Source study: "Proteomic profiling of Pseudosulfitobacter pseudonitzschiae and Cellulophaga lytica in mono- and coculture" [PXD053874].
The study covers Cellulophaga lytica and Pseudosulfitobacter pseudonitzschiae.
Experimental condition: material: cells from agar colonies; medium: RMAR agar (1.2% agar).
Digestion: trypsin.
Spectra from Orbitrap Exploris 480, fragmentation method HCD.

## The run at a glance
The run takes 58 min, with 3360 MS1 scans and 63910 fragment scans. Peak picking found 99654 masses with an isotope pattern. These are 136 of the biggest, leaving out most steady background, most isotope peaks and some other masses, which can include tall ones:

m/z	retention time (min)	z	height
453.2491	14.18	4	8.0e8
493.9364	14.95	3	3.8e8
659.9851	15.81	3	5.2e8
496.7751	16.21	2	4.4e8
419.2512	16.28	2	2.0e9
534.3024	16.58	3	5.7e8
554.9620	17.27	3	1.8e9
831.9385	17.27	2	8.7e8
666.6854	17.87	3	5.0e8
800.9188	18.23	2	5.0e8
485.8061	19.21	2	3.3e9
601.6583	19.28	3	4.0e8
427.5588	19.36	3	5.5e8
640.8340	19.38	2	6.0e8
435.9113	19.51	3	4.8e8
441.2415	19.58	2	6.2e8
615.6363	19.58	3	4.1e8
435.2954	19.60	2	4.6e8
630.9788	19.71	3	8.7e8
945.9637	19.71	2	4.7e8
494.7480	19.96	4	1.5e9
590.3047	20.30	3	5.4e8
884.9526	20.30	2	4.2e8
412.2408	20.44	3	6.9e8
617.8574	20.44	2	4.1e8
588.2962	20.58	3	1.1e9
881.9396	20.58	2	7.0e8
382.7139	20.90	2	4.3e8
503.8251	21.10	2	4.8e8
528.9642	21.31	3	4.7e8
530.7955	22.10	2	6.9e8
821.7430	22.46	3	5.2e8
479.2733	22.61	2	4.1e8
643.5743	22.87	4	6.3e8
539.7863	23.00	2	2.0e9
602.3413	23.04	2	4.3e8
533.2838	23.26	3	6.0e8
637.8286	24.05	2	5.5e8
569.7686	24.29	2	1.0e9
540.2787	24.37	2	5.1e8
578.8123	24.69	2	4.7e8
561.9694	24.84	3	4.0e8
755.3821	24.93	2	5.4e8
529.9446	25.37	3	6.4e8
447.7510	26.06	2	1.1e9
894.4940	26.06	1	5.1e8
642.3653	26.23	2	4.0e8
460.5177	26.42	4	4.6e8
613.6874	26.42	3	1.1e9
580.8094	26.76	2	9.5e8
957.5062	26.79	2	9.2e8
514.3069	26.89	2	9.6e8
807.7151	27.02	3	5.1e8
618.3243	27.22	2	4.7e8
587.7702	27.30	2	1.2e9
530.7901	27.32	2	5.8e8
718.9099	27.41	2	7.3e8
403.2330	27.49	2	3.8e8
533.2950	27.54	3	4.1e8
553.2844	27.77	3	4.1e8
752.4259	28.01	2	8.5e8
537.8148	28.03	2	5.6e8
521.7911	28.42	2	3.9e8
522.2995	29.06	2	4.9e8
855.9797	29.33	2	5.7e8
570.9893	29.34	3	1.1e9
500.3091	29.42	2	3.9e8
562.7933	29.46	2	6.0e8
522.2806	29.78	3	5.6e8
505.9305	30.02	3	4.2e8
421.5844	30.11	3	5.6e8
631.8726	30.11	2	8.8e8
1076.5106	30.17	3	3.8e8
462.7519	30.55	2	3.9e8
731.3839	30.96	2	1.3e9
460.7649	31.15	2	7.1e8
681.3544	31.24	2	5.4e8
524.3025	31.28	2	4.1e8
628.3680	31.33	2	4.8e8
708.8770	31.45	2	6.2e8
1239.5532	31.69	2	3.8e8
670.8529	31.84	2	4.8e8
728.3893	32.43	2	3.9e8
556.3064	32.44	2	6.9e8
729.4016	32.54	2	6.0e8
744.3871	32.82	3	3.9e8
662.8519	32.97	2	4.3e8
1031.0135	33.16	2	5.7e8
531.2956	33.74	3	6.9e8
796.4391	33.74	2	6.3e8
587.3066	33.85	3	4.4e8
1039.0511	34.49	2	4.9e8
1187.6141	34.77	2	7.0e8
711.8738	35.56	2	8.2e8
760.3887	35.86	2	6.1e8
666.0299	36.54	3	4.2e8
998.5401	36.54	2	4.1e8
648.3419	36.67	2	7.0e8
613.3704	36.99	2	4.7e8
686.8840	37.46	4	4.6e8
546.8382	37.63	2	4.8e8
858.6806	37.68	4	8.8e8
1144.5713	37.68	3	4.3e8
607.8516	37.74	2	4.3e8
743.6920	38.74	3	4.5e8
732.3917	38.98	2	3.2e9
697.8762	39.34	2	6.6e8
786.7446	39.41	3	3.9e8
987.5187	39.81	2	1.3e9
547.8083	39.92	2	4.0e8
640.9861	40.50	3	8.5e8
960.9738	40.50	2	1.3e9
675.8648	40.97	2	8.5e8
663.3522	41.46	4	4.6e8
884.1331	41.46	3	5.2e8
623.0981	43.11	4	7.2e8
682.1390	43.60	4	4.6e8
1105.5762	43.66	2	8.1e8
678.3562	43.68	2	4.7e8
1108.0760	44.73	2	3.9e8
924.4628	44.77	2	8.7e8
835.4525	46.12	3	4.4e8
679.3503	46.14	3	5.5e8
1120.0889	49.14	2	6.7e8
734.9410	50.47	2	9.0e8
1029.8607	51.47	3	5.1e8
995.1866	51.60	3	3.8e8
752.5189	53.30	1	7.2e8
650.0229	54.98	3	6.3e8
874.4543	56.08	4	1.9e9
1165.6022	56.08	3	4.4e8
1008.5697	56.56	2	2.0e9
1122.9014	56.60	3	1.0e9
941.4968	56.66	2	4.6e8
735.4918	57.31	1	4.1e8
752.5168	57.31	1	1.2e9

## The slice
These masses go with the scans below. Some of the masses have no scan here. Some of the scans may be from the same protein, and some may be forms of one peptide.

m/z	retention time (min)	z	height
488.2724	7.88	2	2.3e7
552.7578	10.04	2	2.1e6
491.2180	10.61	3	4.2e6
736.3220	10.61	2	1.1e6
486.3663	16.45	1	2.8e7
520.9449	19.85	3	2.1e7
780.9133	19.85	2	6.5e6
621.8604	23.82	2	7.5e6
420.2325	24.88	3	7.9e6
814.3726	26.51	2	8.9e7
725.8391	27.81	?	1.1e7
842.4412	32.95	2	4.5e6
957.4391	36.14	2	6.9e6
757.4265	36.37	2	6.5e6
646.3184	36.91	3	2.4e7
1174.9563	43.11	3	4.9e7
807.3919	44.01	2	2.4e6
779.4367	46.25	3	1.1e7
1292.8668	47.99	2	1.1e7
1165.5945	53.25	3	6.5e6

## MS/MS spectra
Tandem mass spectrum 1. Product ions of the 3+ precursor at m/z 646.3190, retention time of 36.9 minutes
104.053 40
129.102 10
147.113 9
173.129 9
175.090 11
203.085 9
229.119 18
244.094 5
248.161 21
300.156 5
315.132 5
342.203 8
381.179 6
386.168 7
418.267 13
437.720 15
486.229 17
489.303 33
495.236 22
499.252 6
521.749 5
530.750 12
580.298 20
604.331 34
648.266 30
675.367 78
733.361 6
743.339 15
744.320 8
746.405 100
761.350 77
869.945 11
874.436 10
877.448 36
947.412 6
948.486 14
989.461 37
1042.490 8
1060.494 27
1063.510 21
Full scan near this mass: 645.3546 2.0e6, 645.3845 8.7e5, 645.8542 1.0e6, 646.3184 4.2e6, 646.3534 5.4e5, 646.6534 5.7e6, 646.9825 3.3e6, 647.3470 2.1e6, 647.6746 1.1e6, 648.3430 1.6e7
Potential peptides: not identified

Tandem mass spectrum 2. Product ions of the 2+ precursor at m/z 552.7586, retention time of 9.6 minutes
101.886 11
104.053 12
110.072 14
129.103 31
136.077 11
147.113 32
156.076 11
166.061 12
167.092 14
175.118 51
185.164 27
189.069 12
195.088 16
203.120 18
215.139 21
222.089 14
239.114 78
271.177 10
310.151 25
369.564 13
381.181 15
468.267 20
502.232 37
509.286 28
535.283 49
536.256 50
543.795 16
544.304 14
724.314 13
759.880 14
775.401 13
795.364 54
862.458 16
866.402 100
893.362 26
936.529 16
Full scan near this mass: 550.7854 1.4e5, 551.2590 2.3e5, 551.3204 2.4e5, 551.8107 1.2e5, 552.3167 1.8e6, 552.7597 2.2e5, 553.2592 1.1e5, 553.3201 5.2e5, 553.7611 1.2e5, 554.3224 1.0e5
Potential peptides:
1) THAAFSDAER: near certain
Protein: Carboxymuconolactone decarboxylase (Celly_1191, F0RG53)
Fragment assignments: {"y8+": 866.402, "b2+": 239.114, "y7+": 795.364, "y1+": 175.118, "y9++": 502.232, "b3+": 310.151, "b4+": 381.181, "imm(H)": 110.072, "y6+": 724.314}

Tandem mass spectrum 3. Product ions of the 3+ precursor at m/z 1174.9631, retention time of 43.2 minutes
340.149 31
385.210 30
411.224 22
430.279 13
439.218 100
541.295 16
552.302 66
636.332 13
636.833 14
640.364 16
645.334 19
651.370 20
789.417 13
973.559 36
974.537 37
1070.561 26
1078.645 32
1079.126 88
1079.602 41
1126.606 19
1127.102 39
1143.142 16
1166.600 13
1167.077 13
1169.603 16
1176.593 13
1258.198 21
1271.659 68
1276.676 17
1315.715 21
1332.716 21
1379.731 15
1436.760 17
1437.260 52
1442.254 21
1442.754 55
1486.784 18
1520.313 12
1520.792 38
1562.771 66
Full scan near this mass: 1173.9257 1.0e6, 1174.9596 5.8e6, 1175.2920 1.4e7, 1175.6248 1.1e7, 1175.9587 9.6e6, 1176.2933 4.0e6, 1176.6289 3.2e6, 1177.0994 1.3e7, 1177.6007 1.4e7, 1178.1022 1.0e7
Potential peptides: unassigned

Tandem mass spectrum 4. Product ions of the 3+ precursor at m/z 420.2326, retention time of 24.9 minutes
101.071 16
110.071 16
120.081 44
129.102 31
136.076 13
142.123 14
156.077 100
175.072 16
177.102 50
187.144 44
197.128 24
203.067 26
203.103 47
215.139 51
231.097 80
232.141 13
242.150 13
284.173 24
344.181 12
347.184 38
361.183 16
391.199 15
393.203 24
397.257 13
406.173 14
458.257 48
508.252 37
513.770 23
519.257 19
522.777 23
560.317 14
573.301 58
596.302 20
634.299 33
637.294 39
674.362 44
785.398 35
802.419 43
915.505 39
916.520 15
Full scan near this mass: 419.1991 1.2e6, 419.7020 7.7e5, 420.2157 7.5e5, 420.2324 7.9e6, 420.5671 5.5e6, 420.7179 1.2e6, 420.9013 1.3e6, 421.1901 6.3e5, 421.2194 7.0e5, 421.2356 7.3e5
Potential peptides:
1) ITEIQNYLKH: near certain
Protein: GTP cyclohydrolase 1 (folE, F0RE28)
Fragment assignments: {"y1+": 156.077, "internal-TE": 231.097, "y9++": 573.301, "b2+": 215.139, "y7++": 458.257, "internal-TE-CO": 203.103, "a2+": 187.144, "y5+": 674.362, "y6+": 802.419, "y7+": 915.505, "y6-NH3+": 785.398, "y2+": 284.173, "b2-H2O+": 197.128, "y6-NH3++": 393.203, "y8-H2O++": 513.770, "y8++": 522.777, "internal-IQNY": 519.257, "imm(H)": 110.071, "imm(Q)": 101.071, "internal-NYL": 391.199, "y4+": 560.317, "internal-QNY": 406.173, "imm(Y)": 136.076, "internal-IQ": 242.150, "y3+": 397.257, "b3+": 344.181}

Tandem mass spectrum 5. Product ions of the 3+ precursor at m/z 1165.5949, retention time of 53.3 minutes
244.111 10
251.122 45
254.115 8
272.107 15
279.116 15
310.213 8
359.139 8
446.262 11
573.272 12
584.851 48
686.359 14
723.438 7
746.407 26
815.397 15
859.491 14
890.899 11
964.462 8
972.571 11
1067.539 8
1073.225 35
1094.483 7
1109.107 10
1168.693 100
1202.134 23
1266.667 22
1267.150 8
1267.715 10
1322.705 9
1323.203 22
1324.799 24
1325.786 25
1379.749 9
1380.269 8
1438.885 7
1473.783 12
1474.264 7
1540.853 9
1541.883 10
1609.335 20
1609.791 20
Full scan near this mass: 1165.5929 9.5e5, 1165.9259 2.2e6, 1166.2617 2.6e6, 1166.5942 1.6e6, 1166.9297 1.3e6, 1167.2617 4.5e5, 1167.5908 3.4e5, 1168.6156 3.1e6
Potential peptides: unidentified

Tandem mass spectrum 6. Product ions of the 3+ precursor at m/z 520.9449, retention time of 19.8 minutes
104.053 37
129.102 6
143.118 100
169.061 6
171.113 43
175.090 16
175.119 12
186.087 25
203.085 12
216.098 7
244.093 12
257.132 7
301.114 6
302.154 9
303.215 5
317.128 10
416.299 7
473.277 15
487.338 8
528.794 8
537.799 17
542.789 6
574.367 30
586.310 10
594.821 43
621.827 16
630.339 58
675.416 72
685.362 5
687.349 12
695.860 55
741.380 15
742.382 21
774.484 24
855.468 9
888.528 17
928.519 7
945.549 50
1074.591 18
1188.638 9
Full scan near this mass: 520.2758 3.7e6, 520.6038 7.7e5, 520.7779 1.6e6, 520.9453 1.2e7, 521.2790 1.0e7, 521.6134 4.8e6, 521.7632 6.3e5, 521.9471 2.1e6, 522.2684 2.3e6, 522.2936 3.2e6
Potential peptides:
1) AVMANEGNVTSALKR: near certain
Protein: Carboxymuconolactone decarboxylase (Celly_1191, F0RG53)
Fragment assignments: {"a2+": 143.118, "y6+": 675.416, "y12++": 630.339, "y13++": 695.860, "y9+": 945.549, "y11++": 594.821, "b2+": 171.113, "imm(M)": 104.053, "y5+": 574.367, "internal-AN": 186.087, "y7+": 774.484, "y10+": 1074.591, "y8+": 888.528, "y10++": 537.799, "y12-NH3++": 621.827, "internal-MA-CO": 175.090, "y9++": 473.277, "internal-MA": 203.085, "y13-NH3++": 687.349, "internal-NE": 244.093, "y1+": 175.119, "y11-NH3++": 586.310, "internal-MAN": 317.128, "b3+": 302.154, "y11+": 1188.638, "y10-H2O++": 528.794, "y4+": 487.338, "y3+": 416.299, "y9-NH3+": 928.519, "internal-NE-CO": 216.098, "internal-NEG": 301.114, "y2+": 303.215}

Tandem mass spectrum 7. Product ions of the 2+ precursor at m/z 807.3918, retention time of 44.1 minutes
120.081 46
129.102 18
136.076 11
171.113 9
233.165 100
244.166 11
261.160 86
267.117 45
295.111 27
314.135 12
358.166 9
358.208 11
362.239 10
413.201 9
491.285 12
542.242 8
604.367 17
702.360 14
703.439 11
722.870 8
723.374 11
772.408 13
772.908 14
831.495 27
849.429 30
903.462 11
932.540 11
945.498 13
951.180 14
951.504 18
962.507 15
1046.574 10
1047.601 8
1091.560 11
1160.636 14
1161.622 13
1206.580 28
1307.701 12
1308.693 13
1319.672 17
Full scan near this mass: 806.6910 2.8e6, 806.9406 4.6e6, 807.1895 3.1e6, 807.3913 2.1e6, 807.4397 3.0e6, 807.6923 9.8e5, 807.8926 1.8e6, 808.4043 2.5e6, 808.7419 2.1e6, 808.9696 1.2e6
Potential peptides:
1) MYIDEIFC[+71.0371]GLNPK: very likely
Protein: GTP cyclohydrolase 1 (folE, F0RE28)
Fragment assignments: {"imm(F)": 120.081, "a2+": 267.117, "y7+": 849.429, "y10+": 1206.580, "b2+": 295.111, "y1-H2O+": 129.102, "y11+": 1319.672, "y8+": 962.507, "y6+": 702.360, "y8-NH3+": 945.498, "y2+": 244.166, "y9+": 1091.560, "imm(Y)": 136.076, "y3+": 358.208}

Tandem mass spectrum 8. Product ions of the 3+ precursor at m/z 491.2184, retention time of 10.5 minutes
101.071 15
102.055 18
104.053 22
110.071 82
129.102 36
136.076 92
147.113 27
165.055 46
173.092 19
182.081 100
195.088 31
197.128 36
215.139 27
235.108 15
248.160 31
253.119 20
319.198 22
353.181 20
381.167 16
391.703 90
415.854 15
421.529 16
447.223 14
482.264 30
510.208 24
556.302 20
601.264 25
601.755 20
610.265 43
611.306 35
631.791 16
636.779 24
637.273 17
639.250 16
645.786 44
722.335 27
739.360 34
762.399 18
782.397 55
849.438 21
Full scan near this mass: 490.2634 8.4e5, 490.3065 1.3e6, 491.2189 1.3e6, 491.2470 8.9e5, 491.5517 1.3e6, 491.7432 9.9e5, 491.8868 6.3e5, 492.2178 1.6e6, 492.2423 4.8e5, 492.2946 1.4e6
Potential peptides:
1) HGWEEGKHNGSAY: near certain
Protein: Carboxymuconolactone decarboxylase (Celly_1191, F0RG53)
Fragment assignments: {"y1+": 182.081, "imm(Y)": 136.076, "imm(H)": 110.071, "b12++": 645.786, "b11++": 610.265, "b2+": 195.088, "b11-H2O++": 601.264, "b12-H2O++": 636.779, "b4+": 510.208, "b11-NH3++": 601.755, "y2+": 253.119, "imm(E)": 102.055, "b12-NH3++": 637.273, "b5+": 639.250, "b3+": 381.167, "y2-H2O+": 235.108}

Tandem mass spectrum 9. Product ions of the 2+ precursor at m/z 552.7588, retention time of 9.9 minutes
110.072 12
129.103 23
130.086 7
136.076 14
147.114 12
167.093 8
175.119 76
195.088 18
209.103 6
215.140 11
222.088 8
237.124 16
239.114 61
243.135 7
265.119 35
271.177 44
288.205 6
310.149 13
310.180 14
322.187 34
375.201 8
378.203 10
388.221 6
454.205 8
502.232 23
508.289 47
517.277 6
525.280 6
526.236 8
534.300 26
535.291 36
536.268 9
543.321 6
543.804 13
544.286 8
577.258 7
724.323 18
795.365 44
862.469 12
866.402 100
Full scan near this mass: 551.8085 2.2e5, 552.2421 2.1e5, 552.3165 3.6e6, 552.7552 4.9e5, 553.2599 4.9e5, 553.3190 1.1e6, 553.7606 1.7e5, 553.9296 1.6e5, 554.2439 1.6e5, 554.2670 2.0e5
The same precursor as scan 2 and at about the same time. The peaks in common include that scan's b2+, b3+, y1+, y6+, y7+, y8+ and y9++.
Potential peptides:
1) THAAFSDAER: near certain
Protein: Carboxymuconolactone decarboxylase (Celly_1191, F0RG53)
Fragment assignments: {"y8+": 866.402, "y1+": 175.119, "b2+": 239.114, "y7+": 795.365, "y9++": 502.232, "y6+": 724.323, "b3+": 310.149, "imm(H)": 110.072, "y3+": 375.201, "y5+": 577.258, "internal-HA": 209.103}

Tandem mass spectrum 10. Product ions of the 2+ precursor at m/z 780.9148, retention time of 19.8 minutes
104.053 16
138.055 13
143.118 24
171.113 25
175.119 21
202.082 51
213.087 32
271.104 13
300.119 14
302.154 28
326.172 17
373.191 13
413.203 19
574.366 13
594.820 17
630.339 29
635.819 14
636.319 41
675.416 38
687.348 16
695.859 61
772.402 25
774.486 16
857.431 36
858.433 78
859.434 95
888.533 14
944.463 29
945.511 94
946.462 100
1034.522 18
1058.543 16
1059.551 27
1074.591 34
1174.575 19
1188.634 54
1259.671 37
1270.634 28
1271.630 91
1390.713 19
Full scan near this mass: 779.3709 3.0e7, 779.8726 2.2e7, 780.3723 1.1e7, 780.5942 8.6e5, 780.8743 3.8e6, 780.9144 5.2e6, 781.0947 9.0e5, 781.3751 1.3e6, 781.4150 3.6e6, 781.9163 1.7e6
Same neutral mass as scan 6, in a different charge state and at about the same time. The peaks in common include that scan's y6+, y7+, y8+, y10+, y11+, y11++, y12++ and y13++.
Potential peptides:
1) AVMANEGNVTSALKR: near certain
Protein: Carboxymuconolactone decarboxylase (Celly_1191, F0RG53)
Fragment assignments: {"y13++": 695.859, "y11+": 1188.634, "y6+": 675.416, "y12+": 1259.671, "y10+": 1074.591, "y12++": 630.339, "b3+": 302.154, "precursor-NH3++": 772.402, "b2+": 171.113, "a2+": 143.118, "y1+": 175.119, "y13+": 1390.713, "y11++": 594.820, "imm(M)": 104.053, "y13-NH3++": 687.348, "y7+": 774.486, "y8+": 888.533, "y5+": 574.366, "b4+": 373.191}

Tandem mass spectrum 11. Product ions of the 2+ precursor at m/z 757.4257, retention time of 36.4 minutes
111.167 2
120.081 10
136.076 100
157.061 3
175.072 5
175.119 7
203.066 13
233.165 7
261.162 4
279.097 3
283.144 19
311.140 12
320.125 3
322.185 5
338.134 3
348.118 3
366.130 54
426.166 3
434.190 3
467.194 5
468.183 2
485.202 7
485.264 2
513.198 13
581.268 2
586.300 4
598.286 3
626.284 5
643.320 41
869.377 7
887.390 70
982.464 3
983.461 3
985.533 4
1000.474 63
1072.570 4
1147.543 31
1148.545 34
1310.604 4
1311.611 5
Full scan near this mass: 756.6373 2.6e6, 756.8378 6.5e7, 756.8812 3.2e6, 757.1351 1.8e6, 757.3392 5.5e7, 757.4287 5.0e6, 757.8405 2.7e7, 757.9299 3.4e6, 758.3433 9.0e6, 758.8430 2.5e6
Potential peptides:
1) ILNTEDVAVIIDAK: toss-up
Protein: GTP cyclohydrolase 1 (folE, F0RE28), if the peptide is right
Fragment assignments: {"y10+": 1072.570}
Likely interfering peptide: SDYFLEDGTYFR (2+, m/z 756.84): y1+ 175.119, b2+ 203.066, y2+ 322.185, b3+ 366.130, b4+ 513.198, y4+ 586.300, b5+ 626.284, y5+ 643.320, y7+ 887.390, y8+ 1000.474, y9+ 1147.543, y10+ 1310.604

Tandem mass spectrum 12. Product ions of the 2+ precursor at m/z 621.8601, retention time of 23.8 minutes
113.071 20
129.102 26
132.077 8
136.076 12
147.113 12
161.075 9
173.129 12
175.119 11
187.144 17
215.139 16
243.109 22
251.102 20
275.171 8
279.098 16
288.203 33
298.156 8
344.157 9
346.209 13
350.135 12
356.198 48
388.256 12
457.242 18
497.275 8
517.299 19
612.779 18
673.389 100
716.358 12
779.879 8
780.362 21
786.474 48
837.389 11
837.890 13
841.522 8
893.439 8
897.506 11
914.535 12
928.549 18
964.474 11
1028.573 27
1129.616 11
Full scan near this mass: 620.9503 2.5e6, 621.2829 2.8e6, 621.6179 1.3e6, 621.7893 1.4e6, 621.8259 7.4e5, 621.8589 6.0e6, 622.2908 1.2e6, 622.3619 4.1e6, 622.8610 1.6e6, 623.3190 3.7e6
Potential peptides:
1) LTNQIGVELQK: near certain
Protein: GTP cyclohydrolase 1 (folE, F0RE28)
Fragment assignments: {"y6+": 673.389, "y7+": 786.474, "y9+": 1028.573, "y1-H2O+": 129.102, "internal-NQ": 243.109, "y4+": 517.299, "b4+": 457.242, "a2+": 187.144, "b2+": 215.139, "y8+": 914.535, "y3+": 388.256, "y1+": 147.113, "y8-NH3+": 897.506, "y10+": 1129.616, "internal-TNQ": 344.157, "y2+": 275.171}

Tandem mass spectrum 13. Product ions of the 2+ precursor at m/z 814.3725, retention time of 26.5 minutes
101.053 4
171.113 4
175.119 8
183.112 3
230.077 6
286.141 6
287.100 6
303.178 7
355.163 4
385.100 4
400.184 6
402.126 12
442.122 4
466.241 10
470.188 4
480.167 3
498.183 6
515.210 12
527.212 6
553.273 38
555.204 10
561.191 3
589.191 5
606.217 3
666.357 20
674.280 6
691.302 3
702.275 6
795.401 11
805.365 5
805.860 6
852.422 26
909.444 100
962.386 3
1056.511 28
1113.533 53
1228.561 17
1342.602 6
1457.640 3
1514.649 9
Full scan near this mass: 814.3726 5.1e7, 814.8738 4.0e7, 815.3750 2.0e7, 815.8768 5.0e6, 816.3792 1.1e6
Potential peptides:
1) IGDNDGFGGEISYQR: near certain
Protein: Secreted protein (Celly_1594, F0RA74)
Fragment assignments: {"y8+": 909.444, "y10+": 1113.533, "y4+": 553.273, "y9+": 1056.511, "y7+": 852.422, "y5+": 666.357, "y11+": 1228.561, "internal-GDND": 402.126, "b5+": 515.210, "y6+": 795.401, "y3+": 466.241, "b6-NH3+": 555.204, "y14+": 1514.649, "y1+": 175.119, "y2+": 303.178, "b5-NH3+": 498.183, "y12+": 1342.602, "b4+": 400.184, "internal-DN": 230.077, "b7-NH3+": 702.275, "precursor-NH3++": 805.860, "b3+": 286.141, "internal-GDN": 287.100, "precursor-H2O++": 805.365, "b2+": 171.113, "b10+": 962.386, "y13+": 1457.640}

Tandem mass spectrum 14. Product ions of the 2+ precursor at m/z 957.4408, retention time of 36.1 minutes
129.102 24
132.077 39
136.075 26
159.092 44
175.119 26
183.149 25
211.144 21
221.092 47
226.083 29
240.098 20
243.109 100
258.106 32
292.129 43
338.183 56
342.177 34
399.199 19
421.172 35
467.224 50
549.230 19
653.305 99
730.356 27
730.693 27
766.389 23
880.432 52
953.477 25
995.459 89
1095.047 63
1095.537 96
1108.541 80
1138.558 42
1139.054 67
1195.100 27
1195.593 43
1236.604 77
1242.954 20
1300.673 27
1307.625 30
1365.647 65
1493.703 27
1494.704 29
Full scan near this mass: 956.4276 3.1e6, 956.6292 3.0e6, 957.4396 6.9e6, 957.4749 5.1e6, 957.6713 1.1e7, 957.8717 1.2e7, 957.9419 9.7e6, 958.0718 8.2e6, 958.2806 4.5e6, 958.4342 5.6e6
Potential peptides:
1) YGAEQEQLDNIWEYR: near certain
Protein: Carboxymuconolactone decarboxylase (Celly_1191, F0RG53)
Fragment assignments: {"y4+": 653.305, "y7+": 995.459, "y8+": 1108.541, "y9+": 1236.604, "y10+": 1365.647, "y2+": 338.183, "y6+": 880.432, "y3+": 467.224, "b2+": 221.092, "imm(W)": 159.092, "b3+": 292.129, "b4+": 421.172, "internal-EQ": 258.106, "y11+ isotope": 1494.704, "y11+": 1493.703, "y1+": 175.119, "imm(Y)": 136.075, "y5+": 766.389, "internal-EQ-H2O": 240.098, "b5+": 549.230}

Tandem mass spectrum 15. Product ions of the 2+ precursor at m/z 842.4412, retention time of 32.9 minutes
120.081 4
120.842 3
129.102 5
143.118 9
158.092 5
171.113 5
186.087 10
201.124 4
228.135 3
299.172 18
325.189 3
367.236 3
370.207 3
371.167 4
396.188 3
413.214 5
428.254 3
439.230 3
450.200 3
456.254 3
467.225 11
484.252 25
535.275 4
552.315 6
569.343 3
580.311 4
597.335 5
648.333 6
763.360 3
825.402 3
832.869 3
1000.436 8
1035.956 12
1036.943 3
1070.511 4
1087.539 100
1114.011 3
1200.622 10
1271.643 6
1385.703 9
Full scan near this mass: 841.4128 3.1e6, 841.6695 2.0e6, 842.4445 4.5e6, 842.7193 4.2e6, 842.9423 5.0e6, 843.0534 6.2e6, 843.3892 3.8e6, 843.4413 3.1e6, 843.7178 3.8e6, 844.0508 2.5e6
Potential peptides: unassigned

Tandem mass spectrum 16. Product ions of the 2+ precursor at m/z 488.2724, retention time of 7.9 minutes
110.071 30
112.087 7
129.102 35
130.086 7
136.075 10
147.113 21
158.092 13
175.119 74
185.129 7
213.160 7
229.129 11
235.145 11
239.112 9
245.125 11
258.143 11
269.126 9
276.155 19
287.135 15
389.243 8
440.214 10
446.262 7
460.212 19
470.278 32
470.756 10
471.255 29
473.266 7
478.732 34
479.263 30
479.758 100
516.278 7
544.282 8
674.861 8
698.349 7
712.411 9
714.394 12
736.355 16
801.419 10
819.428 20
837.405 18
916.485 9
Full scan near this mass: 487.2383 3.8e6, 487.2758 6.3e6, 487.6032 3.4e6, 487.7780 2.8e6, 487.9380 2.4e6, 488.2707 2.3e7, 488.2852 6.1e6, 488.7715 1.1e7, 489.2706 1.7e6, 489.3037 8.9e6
Potential peptides: unidentified

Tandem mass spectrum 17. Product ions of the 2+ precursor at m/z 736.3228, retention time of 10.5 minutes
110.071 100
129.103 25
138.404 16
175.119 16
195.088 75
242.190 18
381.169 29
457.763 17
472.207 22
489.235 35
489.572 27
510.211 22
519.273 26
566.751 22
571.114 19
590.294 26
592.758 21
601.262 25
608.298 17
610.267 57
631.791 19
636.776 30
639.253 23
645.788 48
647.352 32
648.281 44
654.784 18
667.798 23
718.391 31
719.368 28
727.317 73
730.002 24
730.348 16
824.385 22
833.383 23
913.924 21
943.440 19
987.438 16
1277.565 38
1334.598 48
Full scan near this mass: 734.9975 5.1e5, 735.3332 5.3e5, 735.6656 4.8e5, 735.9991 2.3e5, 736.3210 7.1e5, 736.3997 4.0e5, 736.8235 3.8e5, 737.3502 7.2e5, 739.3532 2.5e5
The same neutral mass as scan 8, at another charge and at about the same time. The peaks in common include that scan's b2+, b3+, b4+, b5+, b11++ and b12++.
Potential peptides:
1) HGWEEGKHNGSAY: near certain
Protein: Carboxymuconolactone decarboxylase (Celly_1191, F0RG53)
Fragment assignments: {"imm(H)": 110.071, "b2+": 195.088, "precursor-H2O++": 727.317, "b11++": 610.267, "b12++": 645.788, "y12+": 1334.598, "y6+": 648.281, "y11+": 1277.565, "b12-H2O++": 636.776, "b3+": 381.169, "b11-H2O++": 601.262, "b5+": 639.253, "y12++": 667.798, "y8+": 833.383, "b7+": 824.385, "b10++": 566.751, "b8-H2O++": 472.207, "b4+": 510.211}

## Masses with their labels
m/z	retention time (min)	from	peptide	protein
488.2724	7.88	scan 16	unknown	-
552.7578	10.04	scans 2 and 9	THAAFSDAER	Carboxymuconolactone decarboxylase (F0RG53)
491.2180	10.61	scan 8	HGWEEGKHNGSAY	Carboxymuconolactone decarboxylase (F0RG53)
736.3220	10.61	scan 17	HGWEEGKHNGSAY	Carboxymuconolactone decarboxylase (F0RG53)
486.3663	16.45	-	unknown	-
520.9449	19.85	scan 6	AVMANEGNVTSALKR	Carboxymuconolactone decarboxylase (F0RG53)
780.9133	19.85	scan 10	AVMANEGNVTSALKR	Carboxymuconolactone decarboxylase (F0RG53)
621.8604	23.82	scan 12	LTNQIGVELQK	folE
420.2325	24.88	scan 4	ITEIQNYLKH	folE
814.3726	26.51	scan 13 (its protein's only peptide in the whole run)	IGDNDGFGGEISYQR	Secreted protein (F0RA74) (rests on one peptide)
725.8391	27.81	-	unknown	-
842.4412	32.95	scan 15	unknown	-
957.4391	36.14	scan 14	YGAEQEQLDNIWEYR	Carboxymuconolactone decarboxylase (F0RG53)
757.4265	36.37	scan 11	ILNTEDVAVIIDAK (uncertain)	folE, if the peptide is right
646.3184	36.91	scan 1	unknown	-
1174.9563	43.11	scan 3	unknown	-
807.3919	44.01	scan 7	MYIDEIFC[+71.0371]GLNPK	folE
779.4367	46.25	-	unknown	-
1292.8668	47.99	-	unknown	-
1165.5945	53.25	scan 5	unknown	-

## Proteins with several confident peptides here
- Scans 2, 6, 8, 9, 10, 14 and 17: 4 peptides of Carboxymuconolactone decarboxylase (Celly_1191, F0RG53). These scans cover residues 52-66, 92-116 and 188-200 of its 200 residues.
- Scans 4, 7 and 12: 3 peptides of GTP cyclohydrolase 1 (folE, F0RE28). These scans cover residues 79-91, 164-174 and 219-228 of its 228 residues. Scan 11 may belong here too.